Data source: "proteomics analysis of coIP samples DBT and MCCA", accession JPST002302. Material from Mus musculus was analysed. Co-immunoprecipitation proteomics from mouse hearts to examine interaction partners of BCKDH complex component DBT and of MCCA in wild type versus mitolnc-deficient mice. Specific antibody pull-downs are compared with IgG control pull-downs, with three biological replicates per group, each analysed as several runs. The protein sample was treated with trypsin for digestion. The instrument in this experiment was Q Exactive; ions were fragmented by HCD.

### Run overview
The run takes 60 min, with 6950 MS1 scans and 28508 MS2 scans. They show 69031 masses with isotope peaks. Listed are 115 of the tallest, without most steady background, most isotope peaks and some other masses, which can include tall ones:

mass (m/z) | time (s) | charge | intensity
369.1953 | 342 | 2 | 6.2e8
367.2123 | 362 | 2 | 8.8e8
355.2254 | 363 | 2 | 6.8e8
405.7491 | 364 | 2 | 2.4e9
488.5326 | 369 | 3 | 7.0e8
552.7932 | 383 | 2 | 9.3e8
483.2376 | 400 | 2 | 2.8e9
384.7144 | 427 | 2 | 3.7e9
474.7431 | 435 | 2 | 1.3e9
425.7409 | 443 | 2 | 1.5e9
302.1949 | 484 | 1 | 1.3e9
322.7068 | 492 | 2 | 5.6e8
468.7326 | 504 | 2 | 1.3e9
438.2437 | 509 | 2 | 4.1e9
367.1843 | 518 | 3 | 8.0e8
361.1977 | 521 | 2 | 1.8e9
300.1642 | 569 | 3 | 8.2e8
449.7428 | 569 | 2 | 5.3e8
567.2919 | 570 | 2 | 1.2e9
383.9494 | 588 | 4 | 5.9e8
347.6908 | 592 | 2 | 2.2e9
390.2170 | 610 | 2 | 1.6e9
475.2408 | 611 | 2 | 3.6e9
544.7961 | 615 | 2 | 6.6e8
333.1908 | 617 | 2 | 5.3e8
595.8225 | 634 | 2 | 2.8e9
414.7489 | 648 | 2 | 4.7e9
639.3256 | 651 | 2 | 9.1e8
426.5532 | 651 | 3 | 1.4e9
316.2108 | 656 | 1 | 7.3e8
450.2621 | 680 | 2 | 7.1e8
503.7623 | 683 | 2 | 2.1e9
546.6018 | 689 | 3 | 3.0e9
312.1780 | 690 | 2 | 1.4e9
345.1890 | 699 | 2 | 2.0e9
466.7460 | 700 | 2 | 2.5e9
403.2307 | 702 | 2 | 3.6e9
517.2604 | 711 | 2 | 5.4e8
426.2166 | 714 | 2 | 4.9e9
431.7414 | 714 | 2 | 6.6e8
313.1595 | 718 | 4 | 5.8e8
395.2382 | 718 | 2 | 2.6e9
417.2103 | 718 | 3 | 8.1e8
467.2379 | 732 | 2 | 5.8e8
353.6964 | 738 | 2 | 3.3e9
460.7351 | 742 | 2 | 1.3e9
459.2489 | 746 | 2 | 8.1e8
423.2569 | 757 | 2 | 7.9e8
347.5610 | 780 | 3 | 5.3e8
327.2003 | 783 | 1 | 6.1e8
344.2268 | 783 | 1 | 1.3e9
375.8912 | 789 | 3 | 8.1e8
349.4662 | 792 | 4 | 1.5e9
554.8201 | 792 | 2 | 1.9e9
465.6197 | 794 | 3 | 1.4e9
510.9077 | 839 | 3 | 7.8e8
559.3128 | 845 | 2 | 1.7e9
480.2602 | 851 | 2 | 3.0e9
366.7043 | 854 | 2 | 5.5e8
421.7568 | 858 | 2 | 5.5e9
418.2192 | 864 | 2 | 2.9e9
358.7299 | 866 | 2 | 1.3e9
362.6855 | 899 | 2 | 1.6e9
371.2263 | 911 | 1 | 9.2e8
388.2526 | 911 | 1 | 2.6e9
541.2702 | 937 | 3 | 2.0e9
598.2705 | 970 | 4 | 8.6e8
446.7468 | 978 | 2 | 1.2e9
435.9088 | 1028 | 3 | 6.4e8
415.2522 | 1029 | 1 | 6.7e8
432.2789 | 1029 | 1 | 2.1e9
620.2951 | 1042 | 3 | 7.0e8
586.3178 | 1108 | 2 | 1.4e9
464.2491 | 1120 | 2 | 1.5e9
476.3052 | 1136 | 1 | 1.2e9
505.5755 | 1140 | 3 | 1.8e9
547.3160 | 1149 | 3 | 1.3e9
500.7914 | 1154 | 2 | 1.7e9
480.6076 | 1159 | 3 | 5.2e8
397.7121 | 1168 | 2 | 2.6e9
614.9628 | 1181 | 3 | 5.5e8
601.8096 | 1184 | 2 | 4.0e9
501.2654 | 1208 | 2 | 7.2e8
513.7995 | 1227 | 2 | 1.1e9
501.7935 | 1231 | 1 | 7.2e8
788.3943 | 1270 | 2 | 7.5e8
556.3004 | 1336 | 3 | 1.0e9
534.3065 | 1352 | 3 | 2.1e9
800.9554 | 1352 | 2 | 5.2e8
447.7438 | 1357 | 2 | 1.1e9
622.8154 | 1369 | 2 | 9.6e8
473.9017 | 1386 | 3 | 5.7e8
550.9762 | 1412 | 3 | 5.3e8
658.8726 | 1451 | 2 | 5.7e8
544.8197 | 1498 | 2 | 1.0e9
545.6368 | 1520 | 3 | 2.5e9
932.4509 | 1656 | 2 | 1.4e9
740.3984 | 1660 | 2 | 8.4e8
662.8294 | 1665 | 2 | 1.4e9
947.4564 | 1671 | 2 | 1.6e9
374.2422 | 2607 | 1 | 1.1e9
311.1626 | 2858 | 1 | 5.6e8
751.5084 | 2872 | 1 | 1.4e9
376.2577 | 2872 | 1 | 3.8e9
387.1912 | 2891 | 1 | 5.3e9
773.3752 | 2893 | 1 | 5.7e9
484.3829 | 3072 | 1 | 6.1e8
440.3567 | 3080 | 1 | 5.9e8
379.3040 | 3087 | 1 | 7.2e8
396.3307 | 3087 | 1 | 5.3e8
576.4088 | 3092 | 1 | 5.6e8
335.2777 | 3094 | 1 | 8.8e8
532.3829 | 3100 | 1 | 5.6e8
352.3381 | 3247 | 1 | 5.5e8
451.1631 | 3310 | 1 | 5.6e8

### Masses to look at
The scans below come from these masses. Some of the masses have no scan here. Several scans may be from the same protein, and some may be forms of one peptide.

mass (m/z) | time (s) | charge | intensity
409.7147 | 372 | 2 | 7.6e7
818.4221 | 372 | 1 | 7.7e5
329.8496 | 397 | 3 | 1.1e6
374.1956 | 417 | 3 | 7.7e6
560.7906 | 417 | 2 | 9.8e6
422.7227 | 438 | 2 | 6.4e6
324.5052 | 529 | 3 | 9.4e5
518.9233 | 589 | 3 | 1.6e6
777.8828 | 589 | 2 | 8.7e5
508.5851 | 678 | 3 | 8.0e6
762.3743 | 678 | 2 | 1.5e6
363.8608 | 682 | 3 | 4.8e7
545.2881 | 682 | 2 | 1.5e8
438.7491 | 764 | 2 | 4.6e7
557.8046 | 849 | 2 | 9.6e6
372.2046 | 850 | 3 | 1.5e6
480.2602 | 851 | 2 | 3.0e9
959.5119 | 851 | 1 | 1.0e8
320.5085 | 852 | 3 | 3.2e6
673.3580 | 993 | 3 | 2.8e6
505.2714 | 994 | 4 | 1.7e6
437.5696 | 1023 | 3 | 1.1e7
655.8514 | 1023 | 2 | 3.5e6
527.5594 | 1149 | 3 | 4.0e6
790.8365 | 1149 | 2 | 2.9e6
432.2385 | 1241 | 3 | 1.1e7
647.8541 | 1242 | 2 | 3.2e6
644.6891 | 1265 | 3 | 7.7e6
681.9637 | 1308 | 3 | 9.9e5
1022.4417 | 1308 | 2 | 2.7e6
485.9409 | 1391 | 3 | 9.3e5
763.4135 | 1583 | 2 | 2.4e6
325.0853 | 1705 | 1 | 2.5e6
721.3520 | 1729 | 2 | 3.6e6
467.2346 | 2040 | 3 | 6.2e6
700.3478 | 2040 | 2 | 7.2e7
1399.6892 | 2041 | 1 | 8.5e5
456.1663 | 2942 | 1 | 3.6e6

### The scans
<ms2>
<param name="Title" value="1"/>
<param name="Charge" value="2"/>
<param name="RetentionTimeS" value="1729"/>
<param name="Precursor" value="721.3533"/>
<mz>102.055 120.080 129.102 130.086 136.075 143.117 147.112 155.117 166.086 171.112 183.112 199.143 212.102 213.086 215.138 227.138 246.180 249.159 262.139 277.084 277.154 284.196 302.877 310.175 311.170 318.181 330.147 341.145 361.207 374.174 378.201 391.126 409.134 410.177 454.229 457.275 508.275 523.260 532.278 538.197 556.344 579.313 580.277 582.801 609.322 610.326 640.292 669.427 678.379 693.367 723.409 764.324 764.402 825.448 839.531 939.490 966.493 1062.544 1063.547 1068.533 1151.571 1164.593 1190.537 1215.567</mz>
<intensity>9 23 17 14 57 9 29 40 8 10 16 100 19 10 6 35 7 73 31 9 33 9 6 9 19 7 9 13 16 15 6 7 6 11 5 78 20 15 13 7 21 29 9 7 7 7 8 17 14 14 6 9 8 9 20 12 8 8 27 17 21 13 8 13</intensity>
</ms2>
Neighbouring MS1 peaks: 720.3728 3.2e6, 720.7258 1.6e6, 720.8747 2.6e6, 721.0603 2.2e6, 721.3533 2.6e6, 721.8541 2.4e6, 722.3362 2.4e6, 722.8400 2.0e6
Fragment matches:
ion	m/z
y1	147.112
y2	262.139
y3	361.207
y4	508.275
y5	579.313
y6	678.379
y7	825.448
y8	939.490
y9	1068.533
y10	1215.567
b2	227.138
b3	374.174
b6	764.324
y1-H2O	129.102
y1-NH3	130.086
y10-CH4SO	1151.571
b3-CH4SO	310.175
a2	199.143
internal FVA	318.181
internal M[Oxidation]EN	391.126
internal M[Oxidation]ENF	538.197
immonium E	102.055
immonium F	120.080
Best candidate: [Delta:H(2)C(2)]-TVM[Oxidation]ENFVAFVDK (prob. 0.80); or something else (prob. 0.20)
From: Albumin (ALB, P02769, Bos taurus), a common contaminant, if the peptide is right

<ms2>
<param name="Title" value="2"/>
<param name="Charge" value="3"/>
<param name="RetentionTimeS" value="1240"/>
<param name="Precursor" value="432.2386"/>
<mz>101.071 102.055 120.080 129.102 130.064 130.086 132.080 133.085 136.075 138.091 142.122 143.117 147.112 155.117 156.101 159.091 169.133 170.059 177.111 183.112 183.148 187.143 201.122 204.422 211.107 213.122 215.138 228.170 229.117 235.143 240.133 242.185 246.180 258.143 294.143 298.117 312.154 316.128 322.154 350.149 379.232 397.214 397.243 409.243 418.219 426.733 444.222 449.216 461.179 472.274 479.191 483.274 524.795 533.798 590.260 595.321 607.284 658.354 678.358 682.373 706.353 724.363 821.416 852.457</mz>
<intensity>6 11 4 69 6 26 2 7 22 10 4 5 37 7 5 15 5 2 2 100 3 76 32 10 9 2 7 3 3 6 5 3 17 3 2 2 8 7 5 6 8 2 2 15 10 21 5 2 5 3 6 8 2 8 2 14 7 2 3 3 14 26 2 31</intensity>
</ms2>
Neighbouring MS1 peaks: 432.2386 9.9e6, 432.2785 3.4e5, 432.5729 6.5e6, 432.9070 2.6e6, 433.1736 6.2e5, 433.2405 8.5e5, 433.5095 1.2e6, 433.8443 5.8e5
Fragment matches:
ion	m/z
y1	147.112
y2	246.180
y3	409.243
y4	595.321
y5	724.363
y6	852.457
y6++	426.733
y7++	483.274
y8++	533.798
b2	229.117
y1-H2O	129.102
y1-NH3	130.086
y2-H2O	228.170
y5-H2O	706.353
y6-NH3++	418.219
y8-H2O++	524.795
b2-H2O	211.107
b3-H2O	312.154
b6-H2O	682.373
a1	102.055
a2	201.122
internal TI-CO	187.143
internal TI	215.138
internal KE-H2O	240.133
internal IK	242.185
internal KE	258.143
internal EW-H2O	298.117
internal EW	316.128
internal WY-CO	322.154
internal WY	350.149
internal KEW	444.222
internal WYV	449.216
internal EWY-H2O	461.179
internal TIKE	472.274
internal EWY	479.191
internal KEWY	607.284
immonium Y	136.075
immonium W	159.091
Best candidate: EVTIKEWYVK (prob. 0.99)
From: Lipoamide acyltransferase component of branched-chain alpha-keto acid dehydrogenase complex, mitochondrial (Dbt, P53395)

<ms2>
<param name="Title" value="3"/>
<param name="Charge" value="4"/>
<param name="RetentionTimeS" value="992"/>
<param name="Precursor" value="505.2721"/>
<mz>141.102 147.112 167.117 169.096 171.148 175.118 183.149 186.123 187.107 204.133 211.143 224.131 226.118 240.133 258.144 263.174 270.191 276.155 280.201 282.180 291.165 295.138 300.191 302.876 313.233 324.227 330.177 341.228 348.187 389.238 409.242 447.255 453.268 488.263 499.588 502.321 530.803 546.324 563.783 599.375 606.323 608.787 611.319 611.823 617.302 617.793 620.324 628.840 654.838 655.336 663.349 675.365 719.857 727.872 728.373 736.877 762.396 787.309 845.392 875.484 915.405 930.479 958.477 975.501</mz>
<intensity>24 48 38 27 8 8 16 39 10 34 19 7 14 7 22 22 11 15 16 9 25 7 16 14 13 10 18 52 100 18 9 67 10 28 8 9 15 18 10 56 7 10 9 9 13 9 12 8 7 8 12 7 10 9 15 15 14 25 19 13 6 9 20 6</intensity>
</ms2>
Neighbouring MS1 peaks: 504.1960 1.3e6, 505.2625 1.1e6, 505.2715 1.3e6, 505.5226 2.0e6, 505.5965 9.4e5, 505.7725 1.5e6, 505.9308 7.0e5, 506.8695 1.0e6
Fragment matches:
ion	m/z
y1	147.112
y2	204.133
y3	291.165
y4	348.187
y5	447.255
y5++	224.131
y6	546.324
y7	675.365
y8	762.396
y9	875.484
y10++	530.803
b2	270.191
b3	341.228
b4	488.263
b5	617.302
b7	845.392
b8	958.477
b10++	628.840
b12++	736.877
y2-H2O	186.123
y2-NH3	187.107
y4-H2O	330.177
b9-NH3++	563.783
b10-NH3++	620.324
b11-H2O++	663.349
b12-H2O++	727.872
a3	313.233
a8	930.479
b12-H2O++ isotope	728.373
Best candidate: RLAM[Oxidation]ENNIK[Carbamidomethyl]LSEVVGSGK (prob. 0.90)
From: Lipoamide acyltransferase component of branched-chain alpha-keto acid dehydrogenase complex, mitochondrial (Dbt, P53395)

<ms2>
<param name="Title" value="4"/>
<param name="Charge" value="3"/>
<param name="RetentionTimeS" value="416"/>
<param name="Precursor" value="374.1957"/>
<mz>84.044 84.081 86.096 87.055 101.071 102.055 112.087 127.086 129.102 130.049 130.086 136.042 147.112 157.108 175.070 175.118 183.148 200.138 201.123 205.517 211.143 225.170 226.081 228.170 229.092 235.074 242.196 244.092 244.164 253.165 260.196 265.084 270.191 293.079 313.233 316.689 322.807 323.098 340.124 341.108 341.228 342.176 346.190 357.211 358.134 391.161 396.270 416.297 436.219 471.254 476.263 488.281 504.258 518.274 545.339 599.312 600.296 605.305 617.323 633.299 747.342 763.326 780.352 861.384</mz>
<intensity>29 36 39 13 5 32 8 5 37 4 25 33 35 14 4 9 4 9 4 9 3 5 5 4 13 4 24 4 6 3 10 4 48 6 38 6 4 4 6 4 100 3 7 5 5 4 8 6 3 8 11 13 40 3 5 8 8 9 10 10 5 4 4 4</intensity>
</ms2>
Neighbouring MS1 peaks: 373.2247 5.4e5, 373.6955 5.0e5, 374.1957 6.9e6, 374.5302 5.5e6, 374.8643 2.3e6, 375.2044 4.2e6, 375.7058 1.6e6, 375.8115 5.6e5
Against scan 3, this peptide measures about 897.49 Da lighter. The peaks in common include that scan's b2, b3 and y1.
Fragment matches:
ion	m/z
y1	147.112
y2	260.196
y4	488.281
y5	617.323
y6	780.352
b2	270.191
b3	341.228
b4	504.258
b5	633.299
b6	747.342
b7	861.384
y1-H2O	129.102
y1-NH3	130.086
y3-NH3	357.211
y4-NH3	471.254
y5-H2O	599.312
y5-NH3	600.296
y6-NH3	763.326
b2-NH3	253.165
b2-NH3++	127.086
a2	242.196
a3	313.233
a4	476.263
a5	605.305
internal EN-H2O	226.081
internal NN	229.092
internal AM[Dioxidation]	235.074
internal EN	244.092
internal M[Dioxidation]E-CO	265.084
internal M[Dioxidation]E	293.079
internal ENN-H2O	340.124
internal NNI	342.176
internal ENN	358.134
immonium E-H2O	84.044
immonium K-NH3	84.081
immonium L/I	86.096
immonium N	87.055
immonium E	102.055
immonium R-NH3	112.087
Best candidate: RLAM[Dioxidation]ENNIK (prob. 0.90)
From: Lipoamide acyltransferase component of branched-chain alpha-keto acid dehydrogenase complex, mitochondrial (Dbt, P53395)

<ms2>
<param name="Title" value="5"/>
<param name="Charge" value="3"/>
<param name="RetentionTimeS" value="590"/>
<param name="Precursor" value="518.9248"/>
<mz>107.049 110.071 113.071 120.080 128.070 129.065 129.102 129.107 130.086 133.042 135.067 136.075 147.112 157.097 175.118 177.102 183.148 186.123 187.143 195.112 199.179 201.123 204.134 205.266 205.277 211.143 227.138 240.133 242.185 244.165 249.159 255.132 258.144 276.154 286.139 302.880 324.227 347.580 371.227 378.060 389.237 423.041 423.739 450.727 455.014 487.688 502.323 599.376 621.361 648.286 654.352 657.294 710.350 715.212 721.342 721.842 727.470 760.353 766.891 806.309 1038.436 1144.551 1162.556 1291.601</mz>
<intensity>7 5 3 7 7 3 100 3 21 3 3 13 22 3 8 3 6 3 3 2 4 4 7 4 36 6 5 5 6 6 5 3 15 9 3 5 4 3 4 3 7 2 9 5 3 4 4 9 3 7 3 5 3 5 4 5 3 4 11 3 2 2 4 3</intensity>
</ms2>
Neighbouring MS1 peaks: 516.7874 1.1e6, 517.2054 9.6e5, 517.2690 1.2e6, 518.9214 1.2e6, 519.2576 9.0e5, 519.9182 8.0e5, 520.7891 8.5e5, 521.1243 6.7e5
Fragment matches:
ion	m/z
y1	147.112
y2	276.154
y3	389.237
y4	502.323
y5	599.376
y6	727.470
y9	1162.556
y10++	657.294
y11++	721.342
b2	242.185
y1-H2O	129.102
y1-NH3	130.086
y2-H2O	258.144
y3-H2O	371.227
y9-H2O	1144.551
y10-H2O++	648.286
internal PLL	324.227
immonium C(cam)	133.042
y11++ isotope	721.842
Best candidate: LKEC[Carbamidomethyl]C[Carbamidomethyl]DKPLLEK + a sodium ion in place of a proton (+21.982 Da) (site open) (prob. 0.90)
From: Albumin (ALB, P02769, Bos taurus), a common contaminant

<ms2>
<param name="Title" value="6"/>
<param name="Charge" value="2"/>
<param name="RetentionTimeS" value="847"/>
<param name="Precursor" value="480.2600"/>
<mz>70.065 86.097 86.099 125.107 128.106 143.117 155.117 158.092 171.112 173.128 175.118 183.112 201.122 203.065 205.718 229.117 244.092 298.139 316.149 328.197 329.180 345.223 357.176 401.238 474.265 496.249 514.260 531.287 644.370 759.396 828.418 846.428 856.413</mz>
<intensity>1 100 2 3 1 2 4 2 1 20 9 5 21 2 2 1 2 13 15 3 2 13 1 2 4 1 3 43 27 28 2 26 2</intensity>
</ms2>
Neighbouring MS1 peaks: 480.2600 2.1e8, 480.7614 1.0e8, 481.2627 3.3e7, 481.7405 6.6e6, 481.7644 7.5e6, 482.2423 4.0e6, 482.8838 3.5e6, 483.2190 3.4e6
Fragment matches:
ion	m/z
y1	175.118
y3	345.223
y4	474.265
y5	531.287
y6	644.370
y7	759.396
y8	846.428
b2	201.122
b3	316.149
y1-NH3	158.092
y3-NH3	328.197
y5-NH3	514.260
y8-H2O	828.418
b2-H2O	183.112
b3-H2O	298.139
a2	173.128
internal IG-CO	143.117
internal IG	171.112
internal SD	203.065
internal DI	229.117
internal GEG	244.092
internal IGEG	357.176
immonium L/I	86.097
Best candidate: LSDIGEGIR (prob. 0.99)
From: Lipoamide acyltransferase component of branched-chain alpha-keto acid dehydrogenase complex, mitochondrial (Dbt, P53395)

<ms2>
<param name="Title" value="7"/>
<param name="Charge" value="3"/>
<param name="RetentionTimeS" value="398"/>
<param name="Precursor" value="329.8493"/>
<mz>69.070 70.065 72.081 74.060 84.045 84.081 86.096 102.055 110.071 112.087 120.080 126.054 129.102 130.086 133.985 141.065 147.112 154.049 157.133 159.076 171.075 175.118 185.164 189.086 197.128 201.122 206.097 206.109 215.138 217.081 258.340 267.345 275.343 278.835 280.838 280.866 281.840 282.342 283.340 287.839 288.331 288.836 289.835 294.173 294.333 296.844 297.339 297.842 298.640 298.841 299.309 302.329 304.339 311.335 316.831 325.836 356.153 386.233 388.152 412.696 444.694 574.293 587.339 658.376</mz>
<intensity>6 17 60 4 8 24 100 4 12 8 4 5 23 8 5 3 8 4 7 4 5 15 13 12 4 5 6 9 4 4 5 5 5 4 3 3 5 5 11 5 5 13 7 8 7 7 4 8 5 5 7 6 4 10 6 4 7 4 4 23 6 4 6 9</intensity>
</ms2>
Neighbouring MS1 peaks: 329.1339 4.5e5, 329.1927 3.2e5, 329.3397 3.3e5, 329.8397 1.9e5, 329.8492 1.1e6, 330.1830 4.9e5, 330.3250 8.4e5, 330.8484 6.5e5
Fragment matches:
ion	m/z
y1	147.112
y1++	74.060
y4	587.339
y4++	294.173
y5	658.376
y6++	386.233
b2	217.081
y1-H2O	129.102
y1-NH3	130.086
a2	189.086
immonium E-H2O	84.045
immonium K-NH3	84.081
immonium L/I	86.096
immonium E	102.055
immonium H	110.071
immonium R-NH3	112.087
immonium F	120.080
Best candidate: SEIAHRFK (prob. 0.95)
From: Albumin (ALB, P02769, Bos taurus), a common contaminant

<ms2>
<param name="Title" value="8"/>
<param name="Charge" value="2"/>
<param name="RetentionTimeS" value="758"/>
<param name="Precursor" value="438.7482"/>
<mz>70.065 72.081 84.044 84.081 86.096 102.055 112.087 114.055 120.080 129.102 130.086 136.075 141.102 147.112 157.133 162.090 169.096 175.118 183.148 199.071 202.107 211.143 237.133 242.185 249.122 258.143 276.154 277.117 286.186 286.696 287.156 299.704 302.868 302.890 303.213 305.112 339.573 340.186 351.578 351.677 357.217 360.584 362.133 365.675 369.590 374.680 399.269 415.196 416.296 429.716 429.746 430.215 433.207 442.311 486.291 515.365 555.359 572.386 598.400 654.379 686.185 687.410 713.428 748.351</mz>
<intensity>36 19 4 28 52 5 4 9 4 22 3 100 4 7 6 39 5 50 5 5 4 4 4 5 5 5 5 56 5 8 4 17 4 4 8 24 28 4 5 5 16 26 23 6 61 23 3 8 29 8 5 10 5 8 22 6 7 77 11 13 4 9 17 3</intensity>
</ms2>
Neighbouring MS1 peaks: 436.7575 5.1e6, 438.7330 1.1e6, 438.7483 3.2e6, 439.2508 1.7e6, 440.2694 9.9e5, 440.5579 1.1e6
Fragment matches:
ion	m/z
y1	175.118
y2	303.213
y3	416.296
y4	515.365
y5	572.386
y5++	286.696
y6	687.410
b2	305.112
b3	362.133
y2-NH3	286.186
y3-NH3	399.269
y5-NH3	555.359
a1	162.090
a2	277.117
parent-H2O++	429.746
internal IK	242.185
immonium V	72.081
immonium K-NH3	84.081
immonium L/I	86.096
immonium R-NH3	112.087
immonium Y	136.075
Best candidate: [Delta:H(2)C(2)]-YDGVIKR (prob. 0.55); or something else (prob. 0.45)
From: Lipoamide acyltransferase component of branched-chain alpha-keto acid dehydrogenase complex, mitochondrial (Dbt, P53395), if the peptide is right

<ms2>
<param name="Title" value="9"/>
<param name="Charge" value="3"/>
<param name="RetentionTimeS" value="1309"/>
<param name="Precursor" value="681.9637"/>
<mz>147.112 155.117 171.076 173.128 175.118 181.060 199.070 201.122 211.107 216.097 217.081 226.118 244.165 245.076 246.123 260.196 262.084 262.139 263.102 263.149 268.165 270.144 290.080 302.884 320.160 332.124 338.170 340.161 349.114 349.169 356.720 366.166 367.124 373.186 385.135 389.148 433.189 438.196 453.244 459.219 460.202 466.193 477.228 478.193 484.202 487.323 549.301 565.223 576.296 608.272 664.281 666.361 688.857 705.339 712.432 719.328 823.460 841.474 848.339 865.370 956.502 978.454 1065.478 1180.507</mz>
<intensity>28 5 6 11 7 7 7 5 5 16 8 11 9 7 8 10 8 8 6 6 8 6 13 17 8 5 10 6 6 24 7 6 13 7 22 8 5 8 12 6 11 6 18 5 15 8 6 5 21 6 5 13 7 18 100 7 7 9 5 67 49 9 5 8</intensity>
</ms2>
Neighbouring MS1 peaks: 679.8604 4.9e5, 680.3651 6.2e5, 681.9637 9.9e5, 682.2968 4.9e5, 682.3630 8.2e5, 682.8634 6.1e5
Fragment matches:
ion	m/z
y1	147.112
y2	262.139
y3	349.169
y4	477.228
y5	576.296
y6	705.339
y7	865.370
y7++	433.189
y8	978.454
y9	1065.478
y10	1180.507
y4-H2O	459.219
y4-NH3	460.202
y7-NH3	848.339
b4-H2O	385.135
b5-H2O	484.202
internal C[Carbamidomethyl]EV	389.148
internal SQFD	478.193
Best candidate: EGDTVSQFDSIC[Carbamidomethyl]EVQSDK (prob. 0.99)
From: Lipoamide acyltransferase component of branched-chain alpha-keto acid dehydrogenase complex, mitochondrial (Dbt, P53395)

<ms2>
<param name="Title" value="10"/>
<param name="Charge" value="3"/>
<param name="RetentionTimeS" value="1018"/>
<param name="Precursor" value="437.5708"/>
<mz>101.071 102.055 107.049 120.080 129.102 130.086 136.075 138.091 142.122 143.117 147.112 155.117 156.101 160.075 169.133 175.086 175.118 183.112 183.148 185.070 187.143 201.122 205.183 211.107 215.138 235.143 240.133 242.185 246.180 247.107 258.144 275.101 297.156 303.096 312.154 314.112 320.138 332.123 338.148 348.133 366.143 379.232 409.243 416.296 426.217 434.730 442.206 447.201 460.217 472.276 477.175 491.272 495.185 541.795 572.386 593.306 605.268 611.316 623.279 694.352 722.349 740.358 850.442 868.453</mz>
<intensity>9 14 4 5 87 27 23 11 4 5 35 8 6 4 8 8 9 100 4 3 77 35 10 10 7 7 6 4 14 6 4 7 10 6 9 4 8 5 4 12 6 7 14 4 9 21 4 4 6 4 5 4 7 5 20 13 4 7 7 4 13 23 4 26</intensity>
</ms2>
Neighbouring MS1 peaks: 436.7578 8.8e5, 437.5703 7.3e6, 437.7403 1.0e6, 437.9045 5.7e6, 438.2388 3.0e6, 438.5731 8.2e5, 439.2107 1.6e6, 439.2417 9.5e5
Compared with scan 2, this peptide measures about 16.00 Da heavier. The peaks in common include that scan's y1, y2 and y3. Moved by the same mass, divided by the ion's charge: scan 2's y4 to 611.316, y5 to 740.358, y6 to 868.453, y6++ to 434.730, y7++ to 491.272.
Fragment matches:
ion	m/z
y1	147.112
y2	246.180
y3	409.243
y4	611.316
y5	740.358
y6	868.453
y6++	434.730
y7++	491.272
y8++	541.795
y1-H2O	129.102
y1-NH3	130.086
y4-H2O	593.306
y5-H2O	722.349
y6-H2O	850.442
y6-NH3++	426.217
b2-H2O	211.107
b3-H2O	312.154
a1	102.055
a2	201.122
internal KEW[Oxidation]-H2O	442.206
internal KEW[Oxidation]	460.217
internal TIKE	472.276
internal EW[Oxidation]Y-H2O	477.175
internal EW[Oxidation]Y	495.185
internal KEW[Oxidation]Y	623.279
immonium Y	136.075
Best candidate: EVTIKEW[Oxidation]YVK (prob. 0.90)
From: Lipoamide acyltransferase component of branched-chain alpha-keto acid dehydrogenase complex, mitochondrial (Dbt, P53395)

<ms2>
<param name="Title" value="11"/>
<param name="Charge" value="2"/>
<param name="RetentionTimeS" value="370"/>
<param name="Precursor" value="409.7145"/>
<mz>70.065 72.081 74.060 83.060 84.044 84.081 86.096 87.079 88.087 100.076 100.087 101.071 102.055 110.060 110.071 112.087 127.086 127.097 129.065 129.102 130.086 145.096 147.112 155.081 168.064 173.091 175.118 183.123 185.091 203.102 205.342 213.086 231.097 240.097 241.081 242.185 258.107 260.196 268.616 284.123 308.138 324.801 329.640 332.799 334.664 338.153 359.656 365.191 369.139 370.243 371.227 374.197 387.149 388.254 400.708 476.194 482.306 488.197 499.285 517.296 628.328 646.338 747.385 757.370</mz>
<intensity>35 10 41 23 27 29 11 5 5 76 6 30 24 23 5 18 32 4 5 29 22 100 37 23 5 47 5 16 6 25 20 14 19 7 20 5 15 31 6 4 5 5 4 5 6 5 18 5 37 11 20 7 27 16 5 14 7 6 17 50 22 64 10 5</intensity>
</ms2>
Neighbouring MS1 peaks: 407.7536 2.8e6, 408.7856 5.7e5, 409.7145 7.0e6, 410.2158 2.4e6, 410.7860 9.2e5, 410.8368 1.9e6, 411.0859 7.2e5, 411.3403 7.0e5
Fragment matches:
ion	m/z
y1	147.112
y2	260.196
y3	388.254
y4	517.296
y5	646.338
y6	747.385
y6++	374.197
b2	173.091
y1-H2O	129.102
y1-NH3	130.086
y2-H2O	242.185
y3-H2O	370.243
y3-NH3	371.227
y4-H2O	499.285
y5-H2O	628.328
y6-H2O++	365.191
b2-H2O	155.081
b3-H2O	284.123
a2	145.096
parent-H2O++	400.708
internal EEQ-H2O	369.139
internal EEQ	387.149
internal TEEQ	488.197
immonium T	74.060
immonium E-H2O	84.044
immonium K-NH3	84.081
immonium L/I	86.096
immonium Q	101.071
immonium E	102.055
Best candidate: ATEEQLK (prob. 0.99)
From: Albumin (ALB, P02769, Bos taurus) (or a close relative), a common contaminant

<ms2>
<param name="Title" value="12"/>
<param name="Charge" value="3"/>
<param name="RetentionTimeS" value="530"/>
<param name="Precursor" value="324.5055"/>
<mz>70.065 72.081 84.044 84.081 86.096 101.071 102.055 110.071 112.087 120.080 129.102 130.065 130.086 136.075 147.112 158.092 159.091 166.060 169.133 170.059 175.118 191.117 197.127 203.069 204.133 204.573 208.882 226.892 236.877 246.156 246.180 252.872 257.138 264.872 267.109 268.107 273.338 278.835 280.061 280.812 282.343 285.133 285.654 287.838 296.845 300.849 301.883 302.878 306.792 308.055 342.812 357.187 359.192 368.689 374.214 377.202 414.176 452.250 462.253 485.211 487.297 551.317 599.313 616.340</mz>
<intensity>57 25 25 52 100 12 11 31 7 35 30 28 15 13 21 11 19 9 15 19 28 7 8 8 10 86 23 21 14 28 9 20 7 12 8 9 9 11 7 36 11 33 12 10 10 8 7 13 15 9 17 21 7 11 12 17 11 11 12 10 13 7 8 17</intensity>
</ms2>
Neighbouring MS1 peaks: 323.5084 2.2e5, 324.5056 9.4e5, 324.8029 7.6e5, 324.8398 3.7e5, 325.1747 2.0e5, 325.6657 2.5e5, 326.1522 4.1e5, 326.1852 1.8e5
Fragment matches:
ion	m/z
y1	175.118
y2	246.156
y3	374.214
y4	487.297
y5	616.340
y6++	377.202
b4	485.211
y1-NH3	158.092
y3-NH3	357.187
y5-NH3	599.313
y6-NH3++	368.689
a2	191.117
internal FHE	414.176
immonium E-H2O	84.044
immonium L/I	86.096
immonium Q	101.071
immonium E	102.055
immonium H	110.071
immonium R-NH3	112.087
immonium F	120.080
Best candidate: AFHEIQAR (prob. 0.99)
From: Ribosome assembly protein METTL17, mitochondrial (Mettl17, Q3U2U7)

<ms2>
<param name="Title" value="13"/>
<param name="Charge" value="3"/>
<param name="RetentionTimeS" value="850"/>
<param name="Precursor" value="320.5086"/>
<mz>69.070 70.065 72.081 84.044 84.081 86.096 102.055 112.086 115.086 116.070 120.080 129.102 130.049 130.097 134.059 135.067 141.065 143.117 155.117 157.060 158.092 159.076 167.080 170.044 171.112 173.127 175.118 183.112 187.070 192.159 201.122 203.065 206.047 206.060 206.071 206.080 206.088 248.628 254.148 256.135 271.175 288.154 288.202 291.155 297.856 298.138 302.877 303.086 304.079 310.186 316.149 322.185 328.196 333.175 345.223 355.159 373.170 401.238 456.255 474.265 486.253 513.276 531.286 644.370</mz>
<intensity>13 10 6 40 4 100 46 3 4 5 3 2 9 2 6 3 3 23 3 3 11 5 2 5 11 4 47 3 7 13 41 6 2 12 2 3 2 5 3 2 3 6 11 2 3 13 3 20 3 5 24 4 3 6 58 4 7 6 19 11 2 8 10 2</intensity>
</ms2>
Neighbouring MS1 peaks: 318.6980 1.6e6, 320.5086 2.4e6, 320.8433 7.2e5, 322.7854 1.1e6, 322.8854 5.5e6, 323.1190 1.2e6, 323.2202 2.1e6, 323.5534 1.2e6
The same neutral mass as scan 6, at another charge and at about the same time. The peaks in common include that scan's b2, b3, y1, y3, y4, y5 and y6.
Fragment matches:
ion	m/z
y1	175.118
y2	288.202
y3	345.223
y4	474.265
y5	531.286
y6	644.370
b2	201.122
b3	316.149
b5	486.253
y1-NH3	158.092
y2-NH3	271.175
y3-NH3	328.196
y4-H2O	456.255
y5-H2O	513.276
b2-H2O	183.112
b3-H2O	298.138
a2	173.127
a3	288.154
internal IG-CO	143.117
internal GE-CO	159.076
internal IG	171.112
internal GE	187.070
internal SD	203.065
internal SDIG	373.170
immonium E-H2O	84.044
immonium L/I	86.096
immonium E	102.055
immonium R-NH3	112.086
Best candidate: LSDIGEGIR (prob. 0.99)
From: Lipoamide acyltransferase component of branched-chain alpha-keto acid dehydrogenase complex, mitochondrial (Dbt, P53395)

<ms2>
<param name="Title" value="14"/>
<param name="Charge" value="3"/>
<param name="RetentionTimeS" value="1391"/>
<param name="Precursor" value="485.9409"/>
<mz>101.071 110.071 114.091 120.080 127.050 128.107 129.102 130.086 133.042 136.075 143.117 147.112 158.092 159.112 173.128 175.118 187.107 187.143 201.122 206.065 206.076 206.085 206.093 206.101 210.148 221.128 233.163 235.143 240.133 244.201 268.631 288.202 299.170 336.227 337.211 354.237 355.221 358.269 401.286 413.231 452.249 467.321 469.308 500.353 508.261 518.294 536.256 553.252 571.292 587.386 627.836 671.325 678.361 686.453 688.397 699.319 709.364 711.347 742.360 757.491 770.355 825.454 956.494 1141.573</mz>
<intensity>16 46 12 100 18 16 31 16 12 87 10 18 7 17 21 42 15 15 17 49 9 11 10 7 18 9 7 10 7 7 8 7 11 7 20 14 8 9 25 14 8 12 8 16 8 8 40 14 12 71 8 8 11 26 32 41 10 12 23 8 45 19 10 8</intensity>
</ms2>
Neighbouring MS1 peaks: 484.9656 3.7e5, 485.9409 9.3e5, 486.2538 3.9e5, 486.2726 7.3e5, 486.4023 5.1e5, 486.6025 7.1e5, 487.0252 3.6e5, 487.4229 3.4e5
Fragment matches:
ion	m/z
y1	175.118
y2	288.202
y3	401.286
y4	500.353
y5	587.386
y6	686.453
y7	757.491
b4	536.256
b4++	268.631
b5	699.319
b6	770.355
y1-NH3	158.092
a4	508.261
a5	671.325
a6	742.360
immonium H	110.071
immonium Y	136.075
Best candidate: RHP[Oxidation]EYAVSVLLR (prob. 0.65); or RH[Oxidation]PEYAVSVLLR (prob. 0.10); or something else (prob. 0.25)
From: Albumin (ALB, P02769, Bos taurus), a common contaminant, if the peptide is right

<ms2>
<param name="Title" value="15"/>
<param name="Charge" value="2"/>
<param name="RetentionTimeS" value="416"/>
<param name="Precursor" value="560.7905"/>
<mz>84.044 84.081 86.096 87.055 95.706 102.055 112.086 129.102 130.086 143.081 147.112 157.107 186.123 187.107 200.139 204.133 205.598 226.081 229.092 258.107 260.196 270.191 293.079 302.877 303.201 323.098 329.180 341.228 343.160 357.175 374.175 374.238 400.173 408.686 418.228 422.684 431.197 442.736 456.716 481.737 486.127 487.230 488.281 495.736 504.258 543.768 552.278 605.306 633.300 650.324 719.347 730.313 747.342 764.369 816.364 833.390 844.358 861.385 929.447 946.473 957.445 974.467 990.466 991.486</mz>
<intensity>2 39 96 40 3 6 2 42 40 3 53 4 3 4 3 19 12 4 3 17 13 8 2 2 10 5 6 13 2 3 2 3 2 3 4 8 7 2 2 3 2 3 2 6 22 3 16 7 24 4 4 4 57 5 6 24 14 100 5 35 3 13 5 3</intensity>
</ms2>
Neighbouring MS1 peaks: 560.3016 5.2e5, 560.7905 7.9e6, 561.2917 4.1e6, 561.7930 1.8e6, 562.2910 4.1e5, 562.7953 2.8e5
Same neutral mass as scan 4, in a different charge state and at about the same time. Recurring here: scan 4's b3, b4, b5, b6, b7, y1, y2 and y4.
Fragment matches:
ion	m/z
y1	147.112
y2	260.196
y3	374.238
y4	488.281
b2	270.191
b3	341.228
b4	504.258
b5	633.300
b6	747.342
b6++	374.175
b7	861.385
b7++	431.197
b8	974.467
y1-H2O	129.102
y1-NH3	130.086
b4-NH3	487.230
b6-NH3	730.313
b7-NH3	844.358
b7-NH3++	422.684
b8-NH3	957.445
a5	605.306
a6	719.347
a7	833.390
a8	946.473
parent-NH3++	552.278
internal NN	229.092
internal M[Dioxidation]E	293.079
immonium E-H2O	84.044
immonium K-NH3	84.081
immonium L/I	86.096
immonium N	87.055
immonium E	102.055
immonium R-NH3	112.086
Best candidate: RLAM[Dioxidation]ENNIK (prob. 0.90)
From: Lipoamide acyltransferase component of branched-chain alpha-keto acid dehydrogenase complex, mitochondrial (Dbt, P53395)

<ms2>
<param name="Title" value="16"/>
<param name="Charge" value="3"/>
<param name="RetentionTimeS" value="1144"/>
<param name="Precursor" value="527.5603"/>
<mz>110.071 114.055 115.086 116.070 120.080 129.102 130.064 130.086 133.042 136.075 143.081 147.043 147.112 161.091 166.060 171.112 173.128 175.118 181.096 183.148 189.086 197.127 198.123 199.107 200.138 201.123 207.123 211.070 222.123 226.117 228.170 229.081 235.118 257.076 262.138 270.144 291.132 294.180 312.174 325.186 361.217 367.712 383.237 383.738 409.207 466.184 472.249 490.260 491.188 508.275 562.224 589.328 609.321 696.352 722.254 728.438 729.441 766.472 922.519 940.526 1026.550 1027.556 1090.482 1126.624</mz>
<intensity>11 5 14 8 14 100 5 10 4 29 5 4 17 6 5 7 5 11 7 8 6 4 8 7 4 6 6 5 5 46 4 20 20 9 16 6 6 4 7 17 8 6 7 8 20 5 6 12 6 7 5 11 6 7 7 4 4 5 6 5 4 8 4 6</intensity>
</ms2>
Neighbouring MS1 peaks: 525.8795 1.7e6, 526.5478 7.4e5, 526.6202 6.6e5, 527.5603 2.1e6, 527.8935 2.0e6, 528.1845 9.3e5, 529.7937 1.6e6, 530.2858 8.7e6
Fragment matches:
ion	m/z
y1	147.112
y2	262.138
y3	409.207
y4	508.275
y5	609.321
y6	696.352
y9	1090.482
b2	257.076
b4	491.188
b5	562.224
b6	722.254
y1-H2O	129.102
y1-NH3	130.086
y4-H2O	490.260
a1	114.055
a2	229.081
internal PHAC[Carbamidomethyl]	466.184
immonium H	110.071
immonium F	120.080
immonium C(cam)	133.042
immonium Y	136.075
Best candidate: [Delta:H(2)C(2)]-DDPHAC[Carbamidomethyl]YSTVFDK (prob. 0.85); or something else (prob. 0.15)
From: Albumin (ALB, P02769, Bos taurus), a common contaminant

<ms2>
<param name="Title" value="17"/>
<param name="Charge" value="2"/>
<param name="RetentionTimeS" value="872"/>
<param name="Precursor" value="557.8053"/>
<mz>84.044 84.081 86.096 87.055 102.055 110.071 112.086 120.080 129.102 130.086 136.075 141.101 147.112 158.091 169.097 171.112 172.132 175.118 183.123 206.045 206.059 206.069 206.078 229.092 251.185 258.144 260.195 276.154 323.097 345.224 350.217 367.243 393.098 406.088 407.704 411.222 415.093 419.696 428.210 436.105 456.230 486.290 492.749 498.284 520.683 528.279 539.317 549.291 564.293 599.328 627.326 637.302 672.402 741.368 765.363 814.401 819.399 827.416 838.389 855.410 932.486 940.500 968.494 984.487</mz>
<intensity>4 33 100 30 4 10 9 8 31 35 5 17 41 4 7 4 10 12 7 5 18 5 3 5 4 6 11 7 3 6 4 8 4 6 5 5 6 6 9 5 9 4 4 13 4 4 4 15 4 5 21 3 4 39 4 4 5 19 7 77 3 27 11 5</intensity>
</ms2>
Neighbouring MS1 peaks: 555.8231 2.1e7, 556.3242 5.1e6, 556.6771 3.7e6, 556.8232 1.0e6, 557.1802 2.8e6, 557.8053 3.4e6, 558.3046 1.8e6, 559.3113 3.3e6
Relative to scan 4, this peptide measures about 5.97 Da lighter. Recurring here: that scan's y1 and y2. Moved by the same mass: scan 4's b4 to 498.284, b5 to 627.326, b6 to 741.368, b7 to 855.410.
Fragment matches:
ion	m/z
y1	147.112
y2	260.195
y7	819.399
y8	932.486
b1	183.123
b3	367.243
b4	498.284
b5	627.326
b6	741.368
b7	855.410
b7++	428.210
b8	968.494
y1-H2O	129.102
y1-NH3	130.086
b3-NH3	350.217
b7-NH3	838.389
b7-NH3++	419.696
a5	599.328
a7	827.416
a8	940.500
parent-NH3++	549.291
internal NN	229.092
immonium E-H2O	84.044
immonium K-NH3	84.081
immonium L/I	86.096
immonium N	87.055
immonium E	102.055
immonium R-NH3	112.086
Best candidate: [Delta:H(2)C(2)]-RLAMENNIK (prob. 0.85); or something else (prob. 0.15)
From: Lipoamide acyltransferase component of branched-chain alpha-keto acid dehydrogenase complex, mitochondrial (Dbt, P53395)

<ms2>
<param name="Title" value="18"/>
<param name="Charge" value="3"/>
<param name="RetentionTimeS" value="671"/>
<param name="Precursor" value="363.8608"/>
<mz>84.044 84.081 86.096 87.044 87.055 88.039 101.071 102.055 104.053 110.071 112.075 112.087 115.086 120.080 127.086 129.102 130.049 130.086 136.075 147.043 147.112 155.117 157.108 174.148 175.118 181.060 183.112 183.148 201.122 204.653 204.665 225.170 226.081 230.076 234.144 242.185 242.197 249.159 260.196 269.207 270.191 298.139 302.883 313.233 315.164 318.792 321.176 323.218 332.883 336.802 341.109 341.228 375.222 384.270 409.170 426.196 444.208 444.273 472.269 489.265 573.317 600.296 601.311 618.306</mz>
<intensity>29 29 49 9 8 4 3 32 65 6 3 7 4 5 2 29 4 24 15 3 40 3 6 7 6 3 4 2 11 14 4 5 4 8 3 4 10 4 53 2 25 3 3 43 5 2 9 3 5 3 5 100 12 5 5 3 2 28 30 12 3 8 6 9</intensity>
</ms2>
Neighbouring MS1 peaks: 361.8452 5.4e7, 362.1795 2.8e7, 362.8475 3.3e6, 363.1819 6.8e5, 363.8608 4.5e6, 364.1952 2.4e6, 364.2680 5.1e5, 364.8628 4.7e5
Relative to scan 4, this peptide measures about 31.00 Da lighter. Shared peaks include scan 4's b2, b3, y1 and y2.
Fragment matches:
ion	m/z
y1	147.112
y2	260.196
y3	375.222
y4	489.265
y5	618.306
b2	270.191
b3	341.228
b4	472.269
b5	601.311
y1-H2O	129.102
y1-NH3	130.086
y2-H2O	242.185
y5-H2O	600.296
b2-NH3++	127.086
b3-H2O	323.218
a2	242.197
a3	313.233
a4	444.273
a5	573.317
internal NN[Deamidated]	230.076
immonium E-H2O	84.044
immonium K-NH3	84.081
immonium L/I	86.096
immonium N	87.055
immonium E	102.055
immonium M	104.053
immonium R-NH3	112.087
Best candidate: RLAMENN[Deamidated]IK (prob. 0.98)
From: Lipoamide acyltransferase component of branched-chain alpha-keto acid dehydrogenase complex, mitochondrial (Dbt, P53395)

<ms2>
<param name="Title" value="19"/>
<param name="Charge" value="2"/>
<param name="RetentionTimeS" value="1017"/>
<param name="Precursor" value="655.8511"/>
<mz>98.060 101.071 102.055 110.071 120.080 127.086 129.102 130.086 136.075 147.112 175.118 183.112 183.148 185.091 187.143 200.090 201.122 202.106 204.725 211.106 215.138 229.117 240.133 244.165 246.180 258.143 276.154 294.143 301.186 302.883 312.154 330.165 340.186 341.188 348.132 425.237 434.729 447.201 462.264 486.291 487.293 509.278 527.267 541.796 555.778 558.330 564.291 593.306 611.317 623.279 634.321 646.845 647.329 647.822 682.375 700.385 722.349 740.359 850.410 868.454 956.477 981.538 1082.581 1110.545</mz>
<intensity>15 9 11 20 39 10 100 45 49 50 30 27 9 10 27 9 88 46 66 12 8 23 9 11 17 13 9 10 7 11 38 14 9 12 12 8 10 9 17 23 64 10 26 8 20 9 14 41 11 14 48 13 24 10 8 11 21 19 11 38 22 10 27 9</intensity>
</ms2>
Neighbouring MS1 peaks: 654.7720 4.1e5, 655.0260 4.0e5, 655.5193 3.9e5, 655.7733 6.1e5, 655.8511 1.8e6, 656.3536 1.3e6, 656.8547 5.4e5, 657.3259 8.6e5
Same neutral mass as scan 10, at another charge and at about the same time. Recurring here: scan 10's y1, y2, y4, y5, y6, y6++ and y8++.
Fragment matches:
ion	m/z
y1	147.112
y2	246.180
y4	611.317
y5	740.359
y6	868.454
y6++	434.729
y7	981.538
y8	1082.581
y8++	541.796
b2	229.117
b3	330.165
b6	700.385
y1-H2O	129.102
y1-NH3	130.086
y4-H2O	593.306
y5-H2O	722.349
b2-H2O	211.106
b3-H2O	312.154
b4-H2O	425.237
b6-H2O	682.375
a1	102.055
a2	201.122
parent-H2O++	646.845
internal KEW[Oxidation]Y	623.279
immonium Y	136.075
Best candidate: EVTIKEW[Oxidation]YVK (prob. 0.70); or something else (prob. 0.30)
From: Lipoamide acyltransferase component of branched-chain alpha-keto acid dehydrogenase complex, mitochondrial (Dbt, P53395), if the peptide is right

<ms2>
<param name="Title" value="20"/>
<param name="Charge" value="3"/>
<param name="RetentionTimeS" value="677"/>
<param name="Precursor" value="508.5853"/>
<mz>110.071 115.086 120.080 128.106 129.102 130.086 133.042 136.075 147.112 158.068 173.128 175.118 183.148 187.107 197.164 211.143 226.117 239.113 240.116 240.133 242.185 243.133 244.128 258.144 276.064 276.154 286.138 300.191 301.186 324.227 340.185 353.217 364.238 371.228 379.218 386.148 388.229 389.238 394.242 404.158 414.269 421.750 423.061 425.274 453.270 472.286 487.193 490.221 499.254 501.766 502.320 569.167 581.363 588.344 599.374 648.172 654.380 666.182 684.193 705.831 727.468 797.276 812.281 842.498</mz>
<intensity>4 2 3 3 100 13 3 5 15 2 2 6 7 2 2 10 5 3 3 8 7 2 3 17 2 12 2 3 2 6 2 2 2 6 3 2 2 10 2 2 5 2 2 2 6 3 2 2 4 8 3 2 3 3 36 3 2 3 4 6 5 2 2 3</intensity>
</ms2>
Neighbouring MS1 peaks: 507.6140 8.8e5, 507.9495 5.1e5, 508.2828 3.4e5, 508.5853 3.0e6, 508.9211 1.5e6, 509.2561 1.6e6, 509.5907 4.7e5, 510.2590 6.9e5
Against scan 5, this peptide measures about 31.02 Da lighter. The peaks in common include that scan's b2, y1, y2, y3, y4, y5 and y6. Shifted by that mass, divided by the ion's charge: scan 5's y11++ to 705.831.
Fragment matches:
ion	m/z
y1	147.112
y2	276.154
y3	389.238
y4	502.320
y5	599.374
y5++	300.191
y6	727.468
y6++	364.238
y7	842.498
y7++	421.750
y8++	501.766
y11++	705.831
b2	242.185
b3	371.228
b6	797.276
y1-H2O	129.102
y1-NH3	130.086
y2-H2O	258.144
y5-H2O	581.363
b3-H2O	353.217
internal PLL	324.227
internal C[Carbamidomethyl]DK	404.158
internal PLLE	453.270
internal KEC[Trioxidation]C[Carbamidomethyl]	569.167
immonium C(cam)	133.042
Best candidate: LKEC[Trioxidation]C[Carbamidomethyl]DKPLLEK (prob. 0.90)
From: Albumin (ALB, P02769, Bos taurus), a common contaminant

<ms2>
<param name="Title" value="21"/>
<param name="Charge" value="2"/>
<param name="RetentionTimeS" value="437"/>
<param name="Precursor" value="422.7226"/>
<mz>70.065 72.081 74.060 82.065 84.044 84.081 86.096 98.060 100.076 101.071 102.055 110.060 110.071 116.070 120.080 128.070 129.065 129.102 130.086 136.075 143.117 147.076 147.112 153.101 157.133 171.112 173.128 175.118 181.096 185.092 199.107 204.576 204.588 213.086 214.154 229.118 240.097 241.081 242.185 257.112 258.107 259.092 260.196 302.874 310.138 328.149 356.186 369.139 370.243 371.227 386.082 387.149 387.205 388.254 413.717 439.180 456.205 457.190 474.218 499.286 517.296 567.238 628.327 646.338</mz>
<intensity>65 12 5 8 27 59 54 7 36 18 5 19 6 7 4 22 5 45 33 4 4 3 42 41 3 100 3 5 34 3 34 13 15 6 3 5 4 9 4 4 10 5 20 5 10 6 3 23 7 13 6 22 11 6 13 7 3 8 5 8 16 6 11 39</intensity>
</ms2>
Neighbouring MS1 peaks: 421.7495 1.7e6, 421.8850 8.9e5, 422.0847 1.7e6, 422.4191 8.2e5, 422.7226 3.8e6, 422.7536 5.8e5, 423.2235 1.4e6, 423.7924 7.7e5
Compared with scan 11, the neutral mass is about 26.02 Da heavier. The peaks in common include scan 11's y1, y2, y3, y4 and y5. Moved by the same mass: that scan's b2 to 199.107.
Fragment matches:
ion	m/z
y1	147.112
y2	260.196
y3	388.254
y4	517.296
y5	646.338
b1	98.060
b2	199.107
b3	328.149
b4	457.190
y1-H2O	129.102
y1-NH3	130.086
y2-H2O	242.185
y3-H2O	370.243
y3-NH3	371.227
y4-H2O	499.286
y5-H2O	628.327
b2-H2O	181.096
b3-H2O	310.138
b4-H2O	439.180
b5-H2O	567.238
a1	70.065
a2	171.112
parent-H2O++	413.717
internal EQ-H2O	240.097
internal EE-H2O	241.081
internal EQ	258.107
internal EE	259.092
internal EEQ-H2O	369.139
internal EEQ	387.149
immonium T	74.060
immonium E-H2O	84.044
immonium K-NH3	84.081
immonium L/I	86.096
immonium Q	101.071
immonium E	102.055
Best candidate: [Delta:H(2)C(2)]-ATEEQLK (prob. 0.80); or something else (prob. 0.20)
From: Albumin (ALB, P02769, Bos taurus) (or a close relative), a common contaminant, if the peptide is right

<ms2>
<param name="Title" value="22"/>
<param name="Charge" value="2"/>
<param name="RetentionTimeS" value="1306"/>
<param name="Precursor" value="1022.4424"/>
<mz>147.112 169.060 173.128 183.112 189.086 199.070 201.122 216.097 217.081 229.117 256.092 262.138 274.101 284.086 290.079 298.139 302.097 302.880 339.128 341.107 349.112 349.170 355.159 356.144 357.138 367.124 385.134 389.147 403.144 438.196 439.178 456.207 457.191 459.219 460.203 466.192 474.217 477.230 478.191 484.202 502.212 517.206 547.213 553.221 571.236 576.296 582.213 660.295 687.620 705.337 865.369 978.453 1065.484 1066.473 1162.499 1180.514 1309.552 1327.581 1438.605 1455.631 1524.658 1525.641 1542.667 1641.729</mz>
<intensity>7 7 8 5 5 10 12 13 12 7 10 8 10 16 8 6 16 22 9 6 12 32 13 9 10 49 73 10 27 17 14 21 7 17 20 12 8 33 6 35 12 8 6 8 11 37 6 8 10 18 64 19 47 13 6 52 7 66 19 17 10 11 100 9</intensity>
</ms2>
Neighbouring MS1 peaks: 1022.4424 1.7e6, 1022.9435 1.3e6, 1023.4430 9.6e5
The same neutral mass as scan 9, at another charge and at about the same time. The peaks in common include scan 9's y3, y4, y5, y6, y7, y8, y9 and y10.
Fragment matches:
ion	m/z
y1	147.112
y2	262.138
y3	349.170
y4	477.230
y5	576.296
y6	705.337
y7	865.369
y8	978.453
y9	1065.484
y10	1180.514
y11	1327.581
y12	1455.631
y13	1542.667
y14	1641.729
b3	302.097
b4	403.144
b5	502.212
y4-H2O	459.219
y4-NH3	460.203
y12-NH3	1438.605
y13-H2O	1524.658
y13-NH3	1525.641
b2-H2O	169.060
b3-H2O	284.086
b4-H2O	385.134
b5-H2O	484.202
b6-H2O	571.236
a3	274.101
a5	474.217
internal TV-CO	173.128
internal TV-H2O	183.112
internal DT-CO	189.086
internal DT-H2O	199.070
internal TV	201.122
internal SQ	216.097
internal DT	217.081
internal EV	229.117
internal C[Carbamidomethyl]E	290.079
internal C[Carbamidomethyl]EV	389.147
internal SQFD	478.191
internal C[Carbamidomethyl]EVQ	517.206
Best candidate: EGDTVSQFDSIC[Carbamidomethyl]EVQSDK (prob. 0.99)
From: Lipoamide acyltransferase component of branched-chain alpha-keto acid dehydrogenase complex, mitochondrial (Dbt, P53395)

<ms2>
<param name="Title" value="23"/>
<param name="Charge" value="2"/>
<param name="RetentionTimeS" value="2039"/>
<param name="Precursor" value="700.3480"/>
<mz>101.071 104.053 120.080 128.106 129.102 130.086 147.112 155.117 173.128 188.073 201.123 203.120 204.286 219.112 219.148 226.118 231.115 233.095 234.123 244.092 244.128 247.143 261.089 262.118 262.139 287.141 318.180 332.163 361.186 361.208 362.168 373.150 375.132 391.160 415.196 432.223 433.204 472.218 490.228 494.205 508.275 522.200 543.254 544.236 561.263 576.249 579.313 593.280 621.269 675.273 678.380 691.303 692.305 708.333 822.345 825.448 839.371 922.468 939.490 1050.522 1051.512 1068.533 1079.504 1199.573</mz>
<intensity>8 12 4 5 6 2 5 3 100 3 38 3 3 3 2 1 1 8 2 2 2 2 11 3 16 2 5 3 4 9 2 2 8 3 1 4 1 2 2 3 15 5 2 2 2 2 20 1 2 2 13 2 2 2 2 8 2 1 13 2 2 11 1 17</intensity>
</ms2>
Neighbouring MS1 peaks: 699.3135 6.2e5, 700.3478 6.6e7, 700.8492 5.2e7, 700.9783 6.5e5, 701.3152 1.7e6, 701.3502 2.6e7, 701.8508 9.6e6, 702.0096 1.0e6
Fragment matches:
ion	m/z
y1	147.112
y2	262.139
y3	361.208
y4	508.275
y5	579.313
y6	678.380
y7	825.448
y8	939.490
y9	1068.533
y10	1199.573
b2	201.123
b3	332.163
y1-H2O	129.102
y1-NH3	130.086
y2-H2O	244.128
y8-NH3	922.468
y9-H2O	1050.522
y9-NH3	1051.512
a2	173.128
internal VM-CO	203.120
internal AF	219.112
internal FV-CO	219.148
internal VM	231.115
internal ME-CO	233.095
internal NF-CO	234.123
internal EN	244.092
internal FV	247.143
internal ME	261.089
internal NF	262.118
internal FVA	318.180
internal NFV	361.186
internal FVD	362.168
internal ENF-H2O	373.150
internal MEN	375.132
internal ENF	391.160
internal NFVA	432.223
internal AFVD	433.204
internal ENFV	490.228
internal MENF	522.200
immonium M	104.053
immonium F	120.080
Best candidate: TVMENFVAFVDK (prob. 0.99)
From: Albumin (ALB, P02769, Bos taurus), a common contaminant

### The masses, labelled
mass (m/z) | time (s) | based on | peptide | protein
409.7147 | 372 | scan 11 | ATEEQLK | ALB of Bos taurus (or a close relative), a contaminant
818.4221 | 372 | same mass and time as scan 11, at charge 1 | ATEEQLK | ALB of Bos taurus (or a close relative), a contaminant
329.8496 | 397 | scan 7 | SEIAHRFK | ALB of Bos taurus, a contaminant
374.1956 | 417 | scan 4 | RLAM[Dioxidation]ENNIK | Dbt
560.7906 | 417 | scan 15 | RLAM[Dioxidation]ENNIK | Dbt
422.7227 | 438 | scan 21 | [Delta:H(2)C(2)]-ATEEQLK (uncertain) | ALB of Bos taurus (or a close relative), a contaminant, if the peptide is right
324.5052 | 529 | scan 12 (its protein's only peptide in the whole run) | AFHEIQAR | Mettl17 (rests on one peptide)
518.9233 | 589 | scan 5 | LKEC[Carbamidomethyl]C[Carbamidomethyl]DKPLLEK, carrying a sodium ion in place of a proton (+21.982 Da) at an undetermined site | ALB of Bos taurus, a contaminant
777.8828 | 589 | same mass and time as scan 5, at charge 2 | LKEC[Carbamidomethyl]C[Carbamidomethyl]DKPLLEK, carrying a sodium ion in place of a proton (+21.982 Da) at an undetermined site | ALB of Bos taurus, a contaminant
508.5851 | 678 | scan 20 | LKEC[Trioxidation]C[Carbamidomethyl]DKPLLEK | ALB of Bos taurus, a contaminant
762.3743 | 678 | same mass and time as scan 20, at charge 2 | LKEC[Trioxidation]C[Carbamidomethyl]DKPLLEK | ALB of Bos taurus, a contaminant
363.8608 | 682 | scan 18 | RLAMENN[Deamidated]IK | Dbt
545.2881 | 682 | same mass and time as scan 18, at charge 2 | RLAMENN[Deamidated]IK | Dbt
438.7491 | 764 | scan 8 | [Delta:H(2)C(2)]-YDGVIKR (uncertain) | Dbt, if the peptide is right
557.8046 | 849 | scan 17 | [Delta:H(2)C(2)]-RLAMENNIK | Dbt
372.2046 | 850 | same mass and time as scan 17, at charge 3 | [Delta:H(2)C(2)]-RLAMENNIK | Dbt
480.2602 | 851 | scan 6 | LSDIGEGIR | Dbt
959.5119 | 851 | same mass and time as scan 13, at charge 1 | LSDIGEGIR | Dbt
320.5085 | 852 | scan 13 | LSDIGEGIR | Dbt
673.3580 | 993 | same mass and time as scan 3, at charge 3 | RLAM[Oxidation]ENNIK[Carbamidomethyl]LSEVVGSGK | Dbt
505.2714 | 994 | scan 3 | RLAM[Oxidation]ENNIK[Carbamidomethyl]LSEVVGSGK | Dbt
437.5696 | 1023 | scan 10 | EVTIKEW[Oxidation]YVK | Dbt
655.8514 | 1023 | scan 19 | EVTIKEW[Oxidation]YVK (uncertain) | Dbt, if the peptide is right
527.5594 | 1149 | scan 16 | [Delta:H(2)C(2)]-DDPHAC[Carbamidomethyl]YSTVFDK | ALB of Bos taurus, a contaminant
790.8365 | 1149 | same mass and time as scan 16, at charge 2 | [Delta:H(2)C(2)]-DDPHAC[Carbamidomethyl]YSTVFDK | ALB of Bos taurus, a contaminant
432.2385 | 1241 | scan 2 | EVTIKEWYVK | Dbt
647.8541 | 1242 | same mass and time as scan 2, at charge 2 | EVTIKEWYVK | Dbt
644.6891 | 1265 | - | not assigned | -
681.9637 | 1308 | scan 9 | EGDTVSQFDSIC[Carbamidomethyl]EVQSDK | Dbt
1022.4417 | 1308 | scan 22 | EGDTVSQFDSIC[Carbamidomethyl]EVQSDK | Dbt
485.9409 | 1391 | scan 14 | RHP[Oxidation]EYAVSVLLR (uncertain) | ALB of Bos taurus, a contaminant, if the peptide is right
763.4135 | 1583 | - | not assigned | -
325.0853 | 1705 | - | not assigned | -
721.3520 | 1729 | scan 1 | [Delta:H(2)C(2)]-TVM[Oxidation]ENFVAFVDK (uncertain) | ALB of Bos taurus, a contaminant, if the peptide is right
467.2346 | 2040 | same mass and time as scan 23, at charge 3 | TVMENFVAFVDK | ALB of Bos taurus, a contaminant
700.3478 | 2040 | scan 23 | TVMENFVAFVDK | ALB of Bos taurus, a contaminant
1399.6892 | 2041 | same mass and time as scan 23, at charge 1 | TVMENFVAFVDK | ALB of Bos taurus, a contaminant
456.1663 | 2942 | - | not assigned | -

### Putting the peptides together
- Scans 2, 3, 4, 6, 9, 10, 13, 15, 17, 18 and 22: 5 peptides of Lipoamide acyltransferase component of branched-chain alpha-keto acid dehydrogenase complex, mitochondrial (Dbt, P53395). These scans cover residues 69-105 and 179-196 of its 482 residues. Scans 8 and 19 may belong here too.
- Scans 5, 7, 11, 16, 20 and 23: 5 peptides of Albumin (ALB, P02769, Bos taurus), a common contaminant. These scans cover residues 29-36, 298-309, 387-399 and 562-580 of its 607 residues. 1 of the peptides could also come from a close relative. Scans 1, 14 and 21 may belong here too.